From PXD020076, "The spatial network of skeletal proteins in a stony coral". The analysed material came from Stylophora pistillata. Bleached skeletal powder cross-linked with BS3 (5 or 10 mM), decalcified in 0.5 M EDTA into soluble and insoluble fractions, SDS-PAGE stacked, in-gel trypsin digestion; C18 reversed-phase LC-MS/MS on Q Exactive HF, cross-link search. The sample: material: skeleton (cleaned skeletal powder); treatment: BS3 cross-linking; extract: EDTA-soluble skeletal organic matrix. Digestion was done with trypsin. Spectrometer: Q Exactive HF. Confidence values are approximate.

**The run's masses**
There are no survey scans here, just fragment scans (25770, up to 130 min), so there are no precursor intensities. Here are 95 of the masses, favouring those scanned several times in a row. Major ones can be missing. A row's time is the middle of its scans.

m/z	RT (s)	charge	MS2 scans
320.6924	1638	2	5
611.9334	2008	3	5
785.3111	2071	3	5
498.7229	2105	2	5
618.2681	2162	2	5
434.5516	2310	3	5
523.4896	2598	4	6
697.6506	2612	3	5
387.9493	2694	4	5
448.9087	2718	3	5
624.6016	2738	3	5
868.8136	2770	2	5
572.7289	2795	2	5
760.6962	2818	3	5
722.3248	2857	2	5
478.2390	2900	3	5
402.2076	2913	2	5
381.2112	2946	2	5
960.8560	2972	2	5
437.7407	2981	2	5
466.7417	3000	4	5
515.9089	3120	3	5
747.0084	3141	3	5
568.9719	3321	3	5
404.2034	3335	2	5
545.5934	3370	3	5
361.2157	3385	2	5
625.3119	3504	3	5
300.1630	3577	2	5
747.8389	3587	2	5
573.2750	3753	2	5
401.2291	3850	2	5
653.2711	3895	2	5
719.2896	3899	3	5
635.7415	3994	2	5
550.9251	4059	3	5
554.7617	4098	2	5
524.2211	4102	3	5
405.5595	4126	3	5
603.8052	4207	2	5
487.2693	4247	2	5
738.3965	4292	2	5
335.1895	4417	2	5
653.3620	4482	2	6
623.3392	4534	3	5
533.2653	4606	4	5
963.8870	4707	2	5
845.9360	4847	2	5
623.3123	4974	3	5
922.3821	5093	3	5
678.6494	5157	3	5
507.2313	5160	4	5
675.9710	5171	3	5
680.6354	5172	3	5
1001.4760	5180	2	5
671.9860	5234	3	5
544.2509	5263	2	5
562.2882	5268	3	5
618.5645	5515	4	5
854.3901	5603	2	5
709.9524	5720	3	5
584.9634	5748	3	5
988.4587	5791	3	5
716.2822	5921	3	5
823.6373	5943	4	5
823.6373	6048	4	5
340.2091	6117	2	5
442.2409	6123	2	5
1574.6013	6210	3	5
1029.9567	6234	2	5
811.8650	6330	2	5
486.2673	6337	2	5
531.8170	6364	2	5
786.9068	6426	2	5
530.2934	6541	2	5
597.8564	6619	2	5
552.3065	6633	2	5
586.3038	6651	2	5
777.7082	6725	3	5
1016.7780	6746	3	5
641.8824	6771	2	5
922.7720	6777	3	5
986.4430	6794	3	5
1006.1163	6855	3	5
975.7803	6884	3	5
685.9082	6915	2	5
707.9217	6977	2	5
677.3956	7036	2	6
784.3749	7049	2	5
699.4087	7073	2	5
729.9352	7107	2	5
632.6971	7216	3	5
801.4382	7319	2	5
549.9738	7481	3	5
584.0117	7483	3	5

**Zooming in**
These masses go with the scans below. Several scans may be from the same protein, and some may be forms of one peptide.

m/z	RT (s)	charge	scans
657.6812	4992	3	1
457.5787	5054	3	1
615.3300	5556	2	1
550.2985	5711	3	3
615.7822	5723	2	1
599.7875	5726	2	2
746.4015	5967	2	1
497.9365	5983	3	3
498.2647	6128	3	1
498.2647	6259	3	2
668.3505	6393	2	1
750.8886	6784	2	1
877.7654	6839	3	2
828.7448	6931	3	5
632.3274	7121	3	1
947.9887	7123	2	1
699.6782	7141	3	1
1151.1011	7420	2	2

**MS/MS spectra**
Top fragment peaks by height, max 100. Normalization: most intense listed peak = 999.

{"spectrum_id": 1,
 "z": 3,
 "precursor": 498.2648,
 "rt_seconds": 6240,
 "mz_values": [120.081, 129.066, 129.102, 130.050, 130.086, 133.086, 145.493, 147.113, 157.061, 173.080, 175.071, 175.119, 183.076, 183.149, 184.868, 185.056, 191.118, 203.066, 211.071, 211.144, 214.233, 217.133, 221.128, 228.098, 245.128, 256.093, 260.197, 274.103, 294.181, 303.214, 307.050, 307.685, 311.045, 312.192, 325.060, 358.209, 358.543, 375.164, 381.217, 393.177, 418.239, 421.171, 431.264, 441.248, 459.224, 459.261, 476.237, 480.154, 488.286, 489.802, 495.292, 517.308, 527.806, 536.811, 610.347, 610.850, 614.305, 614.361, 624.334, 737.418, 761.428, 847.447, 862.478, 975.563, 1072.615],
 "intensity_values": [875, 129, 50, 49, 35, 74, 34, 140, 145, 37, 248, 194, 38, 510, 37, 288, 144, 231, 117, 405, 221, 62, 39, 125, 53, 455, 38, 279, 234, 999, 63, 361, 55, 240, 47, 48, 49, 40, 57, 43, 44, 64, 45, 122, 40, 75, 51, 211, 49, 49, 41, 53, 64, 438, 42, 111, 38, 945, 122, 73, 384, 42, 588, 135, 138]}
Leading candidate: N[Deamidated]SAFPLTFPVDKR (confidence 98%)
Fragment annotation: immonium F = 120.081 | a2 = 175.071 | y1 = 175.119 | internal-PL-CO = 183.149 | b2-H2O = 185.056 | b2 = 203.066 | internal-PL = 211.144 | internal-FP-CO = 217.133 | internal-FP = 245.128 | b3-H2O = 256.093 | b3 = 274.103 | internal-PLT-H2O = 294.181 | y2 = 303.214 | y5(2+) = 307.685 | internal-PLT = 312.192 | internal-FPL = 358.209 | y6(2+) = 381.217 | a4 = 393.177 | y3 = 418.239 | b4 = 421.171 | internal-FPVD = 459.224 | internal-FPLT = 459.261 | y8(2+) = 488.286 | y4 = 517.308 | y9-H2O(2+) = 527.806 | y9(2+) = 536.811 | y10(2+) = 610.347 | y5 = 614.361 | y6 = 761.428 | y7 = 862.478 | y8 = 975.563 | y9 = 1072.615

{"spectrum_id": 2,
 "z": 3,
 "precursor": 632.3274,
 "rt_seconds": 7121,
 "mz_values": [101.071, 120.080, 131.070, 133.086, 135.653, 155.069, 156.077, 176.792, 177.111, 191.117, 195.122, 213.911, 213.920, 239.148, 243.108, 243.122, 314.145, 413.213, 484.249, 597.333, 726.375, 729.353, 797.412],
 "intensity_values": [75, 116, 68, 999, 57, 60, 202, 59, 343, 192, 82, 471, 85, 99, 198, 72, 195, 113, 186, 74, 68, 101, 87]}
Leading candidate: AFGPGADILQQAELAVASH (confidence 99%)
Fragment annotation: immonium Q = 101.071 | immonium F = 120.080 | y1 = 156.077 | a2 = 191.117 | y2 = 243.108 | y3 = 314.145 | y4 = 413.213 | y5 = 484.249 | y6 = 597.333 | y7 = 726.375 | b8 = 729.353 | y8 = 797.412

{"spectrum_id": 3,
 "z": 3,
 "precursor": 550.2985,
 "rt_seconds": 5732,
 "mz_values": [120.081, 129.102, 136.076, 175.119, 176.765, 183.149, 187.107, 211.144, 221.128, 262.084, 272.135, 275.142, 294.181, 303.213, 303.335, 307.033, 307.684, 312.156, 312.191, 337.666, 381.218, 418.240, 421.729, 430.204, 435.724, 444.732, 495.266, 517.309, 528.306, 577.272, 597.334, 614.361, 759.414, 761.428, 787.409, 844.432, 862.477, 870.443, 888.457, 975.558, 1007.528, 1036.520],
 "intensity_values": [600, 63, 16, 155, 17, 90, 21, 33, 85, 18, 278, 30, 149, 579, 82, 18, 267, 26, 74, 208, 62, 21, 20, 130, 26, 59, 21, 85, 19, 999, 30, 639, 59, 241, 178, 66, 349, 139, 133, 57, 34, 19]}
Relative to scan 1, this peptide measures about 156.10 Da heavier. The peaks in common include that scan's y3, y4, y5, y5(2+), y6, y6(2+), y7 and y8. Shifted by that mass: scan 1's b3 to 430.204 (b4 here), b4 to 577.272 (b5 here).
Leading candidate: RN[Deamidated]SAFPLTFPVDKR (confidence 99%)
Fragment annotation: immonium F = 120.081 | y1 = 175.119 | internal-PL-CO = 183.149 | internal-PL = 211.144 | b2 = 272.135 | internal-PLT-H2O = 294.181 | y2 = 303.213 | y5(2+) = 307.684 | internal-PVD = 312.156 | internal-PLT = 312.191 | b6(2+) = 337.666 | y6(2+) = 381.218 | y3 = 418.240 | b4 = 430.204 | b8-H2O(2+) = 435.724 | b8(2+) = 444.732 | y4 = 517.309 | b5 = 577.272 | y5-NH3 = 597.334 | y5 = 614.361 | a7 = 759.414 | y6 = 761.428 | b7 = 787.409 | y7 = 862.477 | b8-H2O = 870.443 | b8 = 888.457 | y8 = 975.558

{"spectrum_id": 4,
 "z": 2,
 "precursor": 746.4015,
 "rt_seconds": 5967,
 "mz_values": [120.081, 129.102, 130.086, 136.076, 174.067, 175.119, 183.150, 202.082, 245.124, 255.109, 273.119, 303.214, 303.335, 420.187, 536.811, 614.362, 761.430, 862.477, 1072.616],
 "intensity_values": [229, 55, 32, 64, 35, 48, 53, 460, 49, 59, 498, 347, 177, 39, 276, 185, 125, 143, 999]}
Relative to scan 1, the neutral mass is about 0.98 Da lighter. Shared peaks include scan 1's y1, y2, y5, y6, y7, y9 and y9(2+). Shifted by that mass: scan 1's b2 to 202.082, b3 to 273.119, b4 to 420.187.
Leading candidate: NSAFPLTFPVDKR (confidence 99%)
Fragment annotation: immonium F = 120.081 | y1 = 175.119 | b2 = 202.082 | a3 = 245.124 | b3-H2O = 255.109 | b3 = 273.119 | y2 = 303.214 | b4 = 420.187 | y9(2+) = 536.811 | y5 = 614.362 | y6 = 761.430 | y7 = 862.477 | y9 = 1072.616

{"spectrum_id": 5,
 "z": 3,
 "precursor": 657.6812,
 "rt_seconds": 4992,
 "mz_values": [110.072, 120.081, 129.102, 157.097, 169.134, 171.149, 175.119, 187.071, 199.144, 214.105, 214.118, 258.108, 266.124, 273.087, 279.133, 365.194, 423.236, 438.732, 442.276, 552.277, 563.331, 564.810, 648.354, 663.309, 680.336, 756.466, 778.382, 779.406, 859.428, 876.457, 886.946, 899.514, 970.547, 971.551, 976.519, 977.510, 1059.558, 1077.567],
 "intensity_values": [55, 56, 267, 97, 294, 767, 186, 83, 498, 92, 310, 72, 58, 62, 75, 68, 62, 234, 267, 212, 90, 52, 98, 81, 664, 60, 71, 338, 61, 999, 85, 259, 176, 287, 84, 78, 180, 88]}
Leading candidate: VVVGAHSLSGSTPVQETFR (confidence 99%)
Fragment annotation: immonium H = 110.072 | immonium F = 120.081 | internal-VG-CO = 129.102 | internal-VG = 157.097 | a2 = 171.149 | y1 = 175.119 | b2 = 199.144 | internal-QE = 258.108 | internal-GAH = 266.124 | internal-VGAH = 365.194 | y3 = 423.236 | y7(2+) = 438.732 | y4 = 552.277 | b6 = 563.331 | y5-NH3 = 663.309 | y5 = 680.336 | y6 = 779.406 | y7-NH3 = 859.428 | y7 = 876.457 | y17(2+) = 886.946 | b11-H2O = 976.519 | y8 = 977.510 | b12-H2O = 1077.567

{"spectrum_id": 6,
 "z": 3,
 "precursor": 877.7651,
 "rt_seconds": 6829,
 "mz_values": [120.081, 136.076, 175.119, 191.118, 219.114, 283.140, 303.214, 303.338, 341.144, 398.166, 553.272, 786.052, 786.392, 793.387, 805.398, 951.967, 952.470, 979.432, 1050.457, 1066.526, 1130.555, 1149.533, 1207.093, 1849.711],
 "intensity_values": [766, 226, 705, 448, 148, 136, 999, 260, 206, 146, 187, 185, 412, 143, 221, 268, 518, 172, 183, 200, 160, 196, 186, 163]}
Leading candidate: AFGPGADILQQAELAVASHSDC[Trioxidation]VKR (confidence 40%)
Fragment annotation: immonium F = 120.081 | y1 = 175.119 | a2 = 191.118 | b2 = 219.114 | internal-GPGA = 283.140 | y2 = 303.214 | internal-PGAD = 341.144 | y4 = 553.272 | y22(3+) = 786.052 | y22(3+)+i = 786.392 | y17(2+) = 951.967 | b10-H2O = 952.470 | y8 = 979.432 | y9 = 1050.457 | y10 = 1149.533 | y23(2+) = 1207.093

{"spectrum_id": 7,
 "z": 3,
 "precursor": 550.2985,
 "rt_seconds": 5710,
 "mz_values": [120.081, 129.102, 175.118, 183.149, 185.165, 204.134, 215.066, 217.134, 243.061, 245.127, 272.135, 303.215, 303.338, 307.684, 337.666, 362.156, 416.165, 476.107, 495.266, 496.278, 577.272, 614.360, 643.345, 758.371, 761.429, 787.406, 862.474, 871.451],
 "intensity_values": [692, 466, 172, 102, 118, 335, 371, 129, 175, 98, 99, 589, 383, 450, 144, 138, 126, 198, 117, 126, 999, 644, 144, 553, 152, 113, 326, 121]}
Same precursor as scan 3 and at about the same time. Recurring here: scan 3's b6(2+), b7, y1, y2, y5, y5(2+), y6 and y7.
Leading candidate: RN[Deamidated]SAFPLTFPVDKR (confidence 98%)
Fragment annotation: immonium F = 120.081 | y1 = 175.118 | internal-FP-CO = 217.134 | internal-FP = 245.127 | b2 = 272.135 | y2 = 303.215 | y5(2+) = 307.684 | b6(2+) = 337.666 | b5 = 577.272 | y5 = 614.360 | y6 = 761.429 | b7 = 787.406 | y7 = 862.474

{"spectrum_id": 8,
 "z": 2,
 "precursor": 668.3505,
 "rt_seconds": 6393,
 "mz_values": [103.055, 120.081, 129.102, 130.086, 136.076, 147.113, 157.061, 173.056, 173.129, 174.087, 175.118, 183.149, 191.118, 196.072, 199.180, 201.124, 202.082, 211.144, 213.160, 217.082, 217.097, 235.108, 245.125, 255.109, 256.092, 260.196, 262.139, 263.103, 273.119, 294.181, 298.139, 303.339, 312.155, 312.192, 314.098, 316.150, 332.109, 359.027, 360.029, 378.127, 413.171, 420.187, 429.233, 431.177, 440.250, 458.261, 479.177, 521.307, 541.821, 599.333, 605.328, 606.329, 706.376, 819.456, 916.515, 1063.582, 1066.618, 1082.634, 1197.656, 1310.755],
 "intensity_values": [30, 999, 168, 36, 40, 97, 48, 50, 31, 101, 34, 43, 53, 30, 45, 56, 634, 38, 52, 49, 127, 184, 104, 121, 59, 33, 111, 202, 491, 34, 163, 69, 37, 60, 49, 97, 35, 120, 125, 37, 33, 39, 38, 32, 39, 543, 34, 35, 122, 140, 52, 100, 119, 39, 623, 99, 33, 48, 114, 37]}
Compared with scan 4, this peptide measures about 156.10 Da lighter. The peaks in common include that scan's b2, b3 and b4. Moved by the same mass: that scan's y2 to 147.113 (y1 here), y5 to 458.261 (y4 here), y6 to 605.328 (y5 here), y7 to 706.376 (y6 here), y9 to 916.515 (y8 here).
Leading candidate: NSAFPLTFPVDK (confidence 99%)
Fragment annotation: immonium F = 120.081 | y1-H2O = 129.102 | y1-NH3 = 130.086 | y1 = 147.113 | a2 = 174.087 | internal-PL-CO = 183.149 | b2 = 202.082 | internal-PL = 211.144 | a3 = 245.125 | b3-H2O = 255.109 | b3-NH3 = 256.092 | y2 = 262.139 | b3 = 273.119 | internal-PLT-H2O = 294.181 | internal-PVD = 312.155 | internal-PLT = 312.192 | b4 = 420.187 | y4-H2O = 440.250 | y4 = 458.261 | y5 = 605.328 | y6 = 706.376 | y7 = 819.456 | y8 = 916.515 | y9 = 1063.582

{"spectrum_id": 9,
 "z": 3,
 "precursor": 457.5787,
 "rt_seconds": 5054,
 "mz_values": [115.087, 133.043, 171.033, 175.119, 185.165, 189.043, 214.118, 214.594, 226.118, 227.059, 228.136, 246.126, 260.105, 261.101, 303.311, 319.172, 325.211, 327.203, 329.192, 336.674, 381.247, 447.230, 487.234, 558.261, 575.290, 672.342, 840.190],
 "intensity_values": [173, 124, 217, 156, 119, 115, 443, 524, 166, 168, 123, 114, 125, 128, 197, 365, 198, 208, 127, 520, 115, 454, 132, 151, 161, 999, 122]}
Leading candidate: VNLVC[Carbamidomethyl]LPQQGSR (confidence 99%)
Fragment annotation: immonium C(cam) = 133.043 | y1 = 175.119 | b2 = 214.118 | internal-PQ = 226.118 | internal-NL = 228.136 | internal-VC[Carbamidomethyl] = 260.105 | y3 = 319.172 | b3 = 327.203 | y6(2+) = 336.674 | y4 = 447.230 | internal-NLVC[Carbamidomethyl] = 487.234 | y5-NH3 = 558.261 | y5 = 575.290 | y6 = 672.342

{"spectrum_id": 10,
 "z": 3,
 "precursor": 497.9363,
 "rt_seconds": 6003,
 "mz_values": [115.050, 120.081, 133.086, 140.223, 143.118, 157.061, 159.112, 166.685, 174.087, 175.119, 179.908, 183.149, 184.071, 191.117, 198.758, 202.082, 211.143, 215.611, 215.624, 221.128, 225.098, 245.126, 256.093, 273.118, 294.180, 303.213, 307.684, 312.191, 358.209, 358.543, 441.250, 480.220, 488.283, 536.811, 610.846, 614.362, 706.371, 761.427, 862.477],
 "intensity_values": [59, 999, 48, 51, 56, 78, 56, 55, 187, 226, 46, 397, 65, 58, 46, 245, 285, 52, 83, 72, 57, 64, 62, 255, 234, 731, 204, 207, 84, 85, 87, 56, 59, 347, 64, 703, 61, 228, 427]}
The same neutral mass as scan 4, in a different charge state. The peaks in common include that scan's b2, b3, y1, y2, y5, y6, y7 and y9(2+).
Leading candidate: NSAFPLTFPVDKR (confidence 99%)
Fragment annotation: immonium F = 120.081 | a2 = 174.087 | y1 = 175.119 | internal-PL-CO = 183.149 | b2-H2O = 184.071 | b2 = 202.082 | internal-PL = 211.143 | a3 = 245.126 | b3-NH3 = 256.093 | b3 = 273.118 | internal-PLT-H2O = 294.180 | y2 = 303.213 | y5(2+) = 307.684 | internal-PLT = 312.191 | internal-FPL = 358.209 | y8(2+) = 488.283 | y9(2+) = 536.811 | y5 = 614.362 | y6 = 761.427 | y7 = 862.477

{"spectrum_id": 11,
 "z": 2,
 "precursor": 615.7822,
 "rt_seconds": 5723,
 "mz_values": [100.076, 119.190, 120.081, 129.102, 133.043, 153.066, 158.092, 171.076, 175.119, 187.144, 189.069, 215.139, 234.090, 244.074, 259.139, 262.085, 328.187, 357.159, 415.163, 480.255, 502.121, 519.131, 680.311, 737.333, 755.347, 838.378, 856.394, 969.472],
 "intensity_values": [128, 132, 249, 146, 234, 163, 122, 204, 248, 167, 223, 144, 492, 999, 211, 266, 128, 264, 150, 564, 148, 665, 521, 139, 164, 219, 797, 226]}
Leading candidate: C[Carbamidomethyl]TITGW[Dioxidation]GFTR (confidence 90%)
Fragment annotation: immonium F = 120.081 | a1 = 133.043 | y1-NH3 = 158.092 | y1 = 175.119 | internal-TI-CO = 187.144 | internal-TI = 215.139 | a2 = 234.090 | b2-H2O = 244.074 | y2-NH3 = 259.139 | b2 = 262.085 | b3-H2O = 357.159 | y4 = 480.255 | y5-H2O = 680.311 | y6-H2O = 737.333 | y6 = 755.347 | y7-H2O = 838.378 | y7 = 856.394 | y8 = 969.472

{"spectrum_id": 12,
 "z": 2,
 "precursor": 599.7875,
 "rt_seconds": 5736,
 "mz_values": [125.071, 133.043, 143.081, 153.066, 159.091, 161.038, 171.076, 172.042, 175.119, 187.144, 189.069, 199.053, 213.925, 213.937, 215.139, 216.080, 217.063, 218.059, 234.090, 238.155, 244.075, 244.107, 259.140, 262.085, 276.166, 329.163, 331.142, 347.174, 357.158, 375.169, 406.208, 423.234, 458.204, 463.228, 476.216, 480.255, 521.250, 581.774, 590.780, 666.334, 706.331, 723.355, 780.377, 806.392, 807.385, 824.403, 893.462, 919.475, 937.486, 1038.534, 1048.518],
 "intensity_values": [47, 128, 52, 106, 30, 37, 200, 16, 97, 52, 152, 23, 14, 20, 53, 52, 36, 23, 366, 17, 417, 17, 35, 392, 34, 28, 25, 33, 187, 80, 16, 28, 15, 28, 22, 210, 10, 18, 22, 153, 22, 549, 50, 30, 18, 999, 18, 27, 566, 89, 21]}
Compared with scan 11, this peptide measures about 31.99 Da lighter. The peaks in common include scan 11's b2, y1 and y4. Moved by the same mass: that scan's y6 to 723.355, y7 to 824.403, y8 to 937.486.
Leading candidate: C[Carbamidomethyl]TITGWGFTR (confidence 99%)
Fragment annotation: a1 = 133.043 | immonium W = 159.091 | y1 = 175.119 | internal-TI-CO = 187.144 | internal-TI = 215.139 | a2 = 234.090 | b2-H2O = 244.075 | internal-GW = 244.107 | y2-NH3 = 259.140 | b2 = 262.085 | y2 = 276.166 | a3 = 347.174 | b3-H2O = 357.158 | b3 = 375.169 | y3-NH3 = 406.208 | y3 = 423.234 | b4-H2O = 458.204 | y4-NH3 = 463.228 | b4 = 476.216 | y4 = 480.255 | precursor-H2O(2+) = 590.780 | y5 = 666.334 | y6-NH3 = 706.331 | y6 = 723.355 | y7-H2O = 806.392 | y7 = 824.403 | y8-H2O = 919.475 | y8 = 937.486 | y9 = 1038.534

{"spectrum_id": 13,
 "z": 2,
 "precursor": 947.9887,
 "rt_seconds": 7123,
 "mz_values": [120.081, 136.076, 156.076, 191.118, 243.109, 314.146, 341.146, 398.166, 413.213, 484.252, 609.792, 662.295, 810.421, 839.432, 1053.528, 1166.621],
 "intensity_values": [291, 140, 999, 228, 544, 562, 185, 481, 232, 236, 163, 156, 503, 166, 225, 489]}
Same neutral mass as scan 2, in a different charge state and at about the same time. Shared peaks include that scan's y1, y2, y3, y4 and y5.
Leading candidate: AFGPGADILQQAELAVASH (confidence 90%)
Fragment annotation: immonium F = 120.081 | y1 = 156.076 | a2 = 191.118 | y2 = 243.109 | y3 = 314.146 | internal-PGAD = 341.146 | y4 = 413.213 | y5 = 484.252 | y16(2+) = 810.421 | y10 = 1053.528 | y11 = 1166.621

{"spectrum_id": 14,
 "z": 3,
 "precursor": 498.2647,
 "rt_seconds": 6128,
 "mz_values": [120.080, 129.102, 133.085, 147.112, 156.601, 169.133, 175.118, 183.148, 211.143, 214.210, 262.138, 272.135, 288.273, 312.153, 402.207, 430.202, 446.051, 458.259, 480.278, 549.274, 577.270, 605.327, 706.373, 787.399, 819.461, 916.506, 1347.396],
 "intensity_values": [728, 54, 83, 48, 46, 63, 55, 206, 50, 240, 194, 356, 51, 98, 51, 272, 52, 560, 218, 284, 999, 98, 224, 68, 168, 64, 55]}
Relative to scan 3, the neutral mass is about 156.10 Da lighter. Shared peaks include that scan's b2, b4, b5 and b7. Moved by the same mass: scan 3's y2 to 147.112 (y1 here), y3 to 262.138 (y2 here), y5 to 458.259 (y4 here), y6 to 605.327 (y5 here), y7 to 706.373 (y6 here).
Leading candidate: RN[Deamidated]SAFPLTFPVDK (confidence 98%)
Fragment annotation: immonium F = 120.080 | y1-H2O = 129.102 | y1 = 147.112 | internal-PL-CO = 183.148 | internal-PL = 211.143 | y2 = 262.138 | b2 = 272.135 | internal-PVD = 312.153 | a4 = 402.207 | b4 = 430.202 | y4 = 458.259 | a5 = 549.274 | b5 = 577.270 | y5 = 605.327 | y6 = 706.373 | b7 = 787.399 | y7 = 819.461 | y8 = 916.506

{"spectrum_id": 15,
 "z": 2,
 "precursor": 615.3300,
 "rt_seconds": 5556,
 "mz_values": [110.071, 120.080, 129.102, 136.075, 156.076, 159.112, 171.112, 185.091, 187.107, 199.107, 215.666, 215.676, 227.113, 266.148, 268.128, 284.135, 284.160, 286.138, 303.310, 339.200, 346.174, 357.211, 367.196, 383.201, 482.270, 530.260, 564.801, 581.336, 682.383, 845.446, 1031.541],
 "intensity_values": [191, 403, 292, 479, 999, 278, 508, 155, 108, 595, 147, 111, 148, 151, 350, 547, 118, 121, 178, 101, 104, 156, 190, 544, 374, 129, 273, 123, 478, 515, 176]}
Leading candidate: TPSVYTVVVGAH (confidence 99%)
Fragment annotation: immonium H = 110.071 | immonium Y = 136.075 | y1 = 156.076 | internal-SV-CO = 159.112 | a2 = 171.112 | internal-PS = 185.091 | internal-SV = 187.107 | b2 = 199.107 | y2 = 227.113 | internal-PSV-H2O = 266.148 | b3-H2O = 268.128 | y3 = 284.135 | internal-PSV = 284.160 | b3 = 286.138 | b4-H2O = 367.196 | y4 = 383.201 | y5 = 482.270 | b5-H2O = 530.260 | y11(2+) = 564.801 | y6 = 581.336 | y7 = 682.383 | y8 = 845.446 | y10 = 1031.541

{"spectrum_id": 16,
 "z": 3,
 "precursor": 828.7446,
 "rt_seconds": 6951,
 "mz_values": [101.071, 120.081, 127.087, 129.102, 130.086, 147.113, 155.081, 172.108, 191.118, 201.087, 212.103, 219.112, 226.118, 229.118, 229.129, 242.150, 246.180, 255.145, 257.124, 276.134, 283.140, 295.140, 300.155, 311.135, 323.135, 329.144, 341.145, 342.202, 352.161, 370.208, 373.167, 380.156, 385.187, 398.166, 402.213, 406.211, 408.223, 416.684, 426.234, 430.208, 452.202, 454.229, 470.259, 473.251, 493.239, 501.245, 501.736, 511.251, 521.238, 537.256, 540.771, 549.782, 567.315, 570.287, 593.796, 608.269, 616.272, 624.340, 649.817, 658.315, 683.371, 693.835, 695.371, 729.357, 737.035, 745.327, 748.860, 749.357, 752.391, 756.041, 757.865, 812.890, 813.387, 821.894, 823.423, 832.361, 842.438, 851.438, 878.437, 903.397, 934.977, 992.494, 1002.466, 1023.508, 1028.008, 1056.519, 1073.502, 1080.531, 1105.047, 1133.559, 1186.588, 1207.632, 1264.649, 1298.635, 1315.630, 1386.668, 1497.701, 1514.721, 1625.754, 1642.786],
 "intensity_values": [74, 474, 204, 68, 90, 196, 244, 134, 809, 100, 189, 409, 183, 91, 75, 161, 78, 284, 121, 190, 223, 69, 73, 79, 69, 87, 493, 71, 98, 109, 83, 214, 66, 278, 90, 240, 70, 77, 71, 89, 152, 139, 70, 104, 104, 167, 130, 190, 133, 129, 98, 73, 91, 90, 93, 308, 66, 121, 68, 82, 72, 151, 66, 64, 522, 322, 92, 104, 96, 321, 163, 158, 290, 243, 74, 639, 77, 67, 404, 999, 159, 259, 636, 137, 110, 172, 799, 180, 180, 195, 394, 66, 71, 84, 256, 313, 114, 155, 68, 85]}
Against scan 13, this peptide measures about 589.25 Da heavier. Moved by the same mass: that scan's y1 to 745.327 (y6 here), y2 to 832.361 (y7 here), y3 to 903.397 (y8 here), y4 to 1002.466 (y9 here), y5 to 1073.502 (y10 here).
Leading candidate: AFGPGADILQQAELAVASHSDC[Carbamidomethyl]VK (confidence 99%)
Fragment annotation: immonium Q = 101.071 | immonium F = 120.081 | internal-GP-CO = 127.087 | y1-H2O = 129.102 | y1-NH3 = 130.086 | y1 = 147.113 | internal-GP = 155.081 | a2 = 191.118 | internal-AE = 201.087 | internal-GPG = 212.103 | b2 = 219.112 | internal-PGA = 226.118 | internal-DI = 229.118 | internal-QQ-CO = 229.129 | internal-LQ = 242.150 | y2 = 246.180 | internal-QQ = 257.124 | b3 = 276.134 | internal-GPGA = 283.140 | internal-ADI = 300.155 | internal-QAE-H2O = 311.135 | internal-QAE = 329.144 | internal-PGAD = 341.145 | internal-DIL = 342.202 | internal-LQQ = 370.208 | y6(2+) = 373.167 | a5 = 402.213 | y3 = 406.211 | y7(2+) = 416.684 | b5 = 430.208 | y8(2+) = 452.202 | internal-PGADI = 454.229 | internal-DILQ = 470.259 | a6 = 473.251 | b6 = 501.245 | y9(2+) = 501.736 | y4 = 521.238 | y10(2+) = 537.256 | internal-PGADIL = 567.315 | y11(2+) = 593.796 | y5 = 608.269 | b7 = 616.272 | y12(2+) = 658.315 | y13(2+) = 693.835 | b8 = 729.357 | y21(3+) = 737.035 | y6 = 745.327 | y14-H2O(2+) = 748.860 | y14-NH3(2+) = 749.357 | y22(3+) = 756.041 | y14(2+) = 757.865 | y15-H2O(2+) = 812.890 | y15-NH3(2+) = 813.387 | y15(2+) = 821.894 | y7 = 832.361 | b9 = 842.438 | y16(2+) = 878.437 | y8 = 903.397 | y17(2+) = 934.977 | y18(2+) = 992.494 | y9 = 1002.466 | y19(2+) = 1028.008 | y20(2+) = 1056.519 | y10 = 1073.502 | y21(2+) = 1105.047 | y22(2+) = 1133.559 | y11 = 1186.588 | b13 = 1298.635 | y12 = 1315.630 | y13 = 1386.668 | y14-NH3 = 1497.701 | y14 = 1514.721 | y15-NH3 = 1625.754 | y15 = 1642.786

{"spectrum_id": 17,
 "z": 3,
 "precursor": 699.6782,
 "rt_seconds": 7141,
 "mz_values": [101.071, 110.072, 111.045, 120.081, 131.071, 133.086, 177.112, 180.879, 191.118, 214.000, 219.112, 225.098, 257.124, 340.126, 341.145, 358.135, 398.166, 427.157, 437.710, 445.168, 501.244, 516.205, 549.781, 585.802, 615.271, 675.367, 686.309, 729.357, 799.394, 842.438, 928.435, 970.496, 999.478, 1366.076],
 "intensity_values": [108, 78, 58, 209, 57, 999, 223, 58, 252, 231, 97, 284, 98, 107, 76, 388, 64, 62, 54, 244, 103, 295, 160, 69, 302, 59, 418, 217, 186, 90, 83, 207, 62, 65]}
Compared with scan 13, this peptide measures about 202.05 Da heavier. Moved by the same mass: scan 13's y1 to 358.135 (y3 here), y2 to 445.168 (y4 here), y3 to 516.205 (y5 here), y4 to 615.271 (y6 here), y5 to 686.309 (y7 here).
Leading candidate: AFGPGADILQQAELAVASHSD (confidence 99%)
Fragment annotation: immonium Q = 101.071 | immonium H = 110.072 | immonium F = 120.081 | a2 = 191.118 | b2 = 219.112 | internal-SH = 225.098 | internal-QQ = 257.124 | y3-H2O = 340.126 | internal-PGAD = 341.145 | y3 = 358.135 | y4-H2O = 427.157 | y4 = 445.168 | b6 = 501.244 | y5 = 516.205 | y6 = 615.271 | y7 = 686.309 | b8 = 729.357 | y8 = 799.394 | b9 = 842.438 | y9 = 928.435 | b10 = 970.496 | y10 = 999.478

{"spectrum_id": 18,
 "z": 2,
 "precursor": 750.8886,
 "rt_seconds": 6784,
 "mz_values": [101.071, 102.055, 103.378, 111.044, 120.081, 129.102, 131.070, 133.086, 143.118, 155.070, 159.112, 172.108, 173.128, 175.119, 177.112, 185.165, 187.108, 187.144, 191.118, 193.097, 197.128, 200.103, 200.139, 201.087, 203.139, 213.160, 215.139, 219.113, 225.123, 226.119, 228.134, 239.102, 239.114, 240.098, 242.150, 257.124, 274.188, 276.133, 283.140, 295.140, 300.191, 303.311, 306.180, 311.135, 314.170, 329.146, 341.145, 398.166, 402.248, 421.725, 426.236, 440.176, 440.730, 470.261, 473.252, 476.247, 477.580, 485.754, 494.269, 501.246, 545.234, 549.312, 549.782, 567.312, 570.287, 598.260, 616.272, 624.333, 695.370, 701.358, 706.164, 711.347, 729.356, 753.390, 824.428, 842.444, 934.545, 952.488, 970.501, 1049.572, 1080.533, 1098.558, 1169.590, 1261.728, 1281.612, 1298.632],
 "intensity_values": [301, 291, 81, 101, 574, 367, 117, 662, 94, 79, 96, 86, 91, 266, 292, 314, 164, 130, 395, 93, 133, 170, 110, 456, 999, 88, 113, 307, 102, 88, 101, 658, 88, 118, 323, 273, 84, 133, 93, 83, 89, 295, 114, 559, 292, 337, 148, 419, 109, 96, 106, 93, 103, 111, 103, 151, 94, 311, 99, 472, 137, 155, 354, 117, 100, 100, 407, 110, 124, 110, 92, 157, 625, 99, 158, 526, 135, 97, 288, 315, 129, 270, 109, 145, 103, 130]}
Against scan 17, the neutral mass is about 596.25 Da lighter. The peaks in common include scan 17's b2, b6, b8, b9 and b10. Shifted by that mass: that scan's y8 to 203.139 (y2 here).
Leading candidate: AFGPGADILQQAELA (confidence 99%)
Fragment annotation: immonium Q = 101.071 | immonium E = 102.055 | immonium F = 120.081 | a2 = 191.118 | y2 = 203.139 | b2 = 219.113 | internal-PGA = 226.119 | b3 = 276.133 | internal-GPGA = 283.140 | internal-QAE-H2O = 311.135 | y3-H2O = 314.170 | internal-QAE = 329.146 | internal-PGAD = 341.145 | internal-DILQ = 470.261 | a6 = 473.252 | b6 = 501.246 | internal-PGADIL = 567.312 | b7-H2O = 598.260 | b7 = 616.272 | a8 = 701.358 | b8-H2O = 711.347 | b8 = 729.356 | b9-H2O = 824.428 | b9 = 842.444 | b10-H2O = 952.488 | b10 = 970.501 | b11 = 1098.558 | b12 = 1169.590 | b13-NH3 = 1281.612 | b13 = 1298.632

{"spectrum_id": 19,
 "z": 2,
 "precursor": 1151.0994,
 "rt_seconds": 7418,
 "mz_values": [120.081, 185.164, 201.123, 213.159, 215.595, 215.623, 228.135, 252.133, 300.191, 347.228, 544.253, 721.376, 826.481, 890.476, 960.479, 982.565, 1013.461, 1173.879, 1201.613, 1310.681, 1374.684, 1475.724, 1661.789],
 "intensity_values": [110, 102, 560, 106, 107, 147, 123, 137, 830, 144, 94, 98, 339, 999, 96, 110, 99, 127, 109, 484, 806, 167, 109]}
Leading candidate: SLVIGGLN[Deamidated]ATPNSWPWM[Oxidation]ISLK (confidence 90%)
Fragment annotation: internal-LV-CO = 185.164 | b2 = 201.123 | internal-LV = 213.159 | internal-IGG = 228.135 | b3 = 300.191 | y3 = 347.228 | y7-CH4SO = 826.481 | y7 = 890.476 | y11-CH4SO = 1310.681 | y11 = 1374.684 | y12 = 1475.724 | y14 = 1661.789

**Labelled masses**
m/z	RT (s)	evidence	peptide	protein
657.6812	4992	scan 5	VVVGAHSLSGSTPVQETFR	TMPRSS9
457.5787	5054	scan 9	VNLVC[Carbamidomethyl]LPQQGSR	TMPRSS9
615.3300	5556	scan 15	TPSVYTVVVGAH	TMPRSS9
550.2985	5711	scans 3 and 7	RN[Deamidated]SAFPLTFPVDKR	TMPRSS9
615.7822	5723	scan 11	C[Carbamidomethyl]TITGW[Dioxidation]GFTR	TMPRSS9
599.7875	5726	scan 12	C[Carbamidomethyl]TITGWGFTR	TMPRSS9
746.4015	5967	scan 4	NSAFPLTFPVDKR	TMPRSS9
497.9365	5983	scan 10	NSAFPLTFPVDKR	TMPRSS9
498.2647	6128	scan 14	RN[Deamidated]SAFPLTFPVDK	TMPRSS9
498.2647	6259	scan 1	N[Deamidated]SAFPLTFPVDKR	TMPRSS9
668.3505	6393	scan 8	NSAFPLTFPVDK	TMPRSS9
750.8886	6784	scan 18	AFGPGADILQQAELA	TMPRSS9
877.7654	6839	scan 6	AFGPGADILQQAELAVASHSDC[Trioxidation]VKR (only a guess)	TMPRSS9, if the peptide is right
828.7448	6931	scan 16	AFGPGADILQQAELAVASHSDC[Carbamidomethyl]VK	TMPRSS9
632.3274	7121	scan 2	AFGPGADILQQAELAVASH	TMPRSS9
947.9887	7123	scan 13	AFGPGADILQQAELAVASH	TMPRSS9
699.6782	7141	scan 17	AFGPGADILQQAELAVASHSD	TMPRSS9
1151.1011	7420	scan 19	SLVIGGLN[Deamidated]ATPNSWPWM[Oxidation]ISLK	TMPRSS9

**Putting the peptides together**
- Scans 1, 2, 3, 4, 5, 7, 8, 9, 10, 11, 12, 13, 14, 15, 16, 17, 18 and 19: 13 peptides of Transmembrane protease serine 9 (TMPRSS9, A0A2B4SA38). These scans cover residues 358-378, 406-430, 464-475, 482-491, 516-529 and 729-752 of its 789 residues. Scan 6 may belong here too.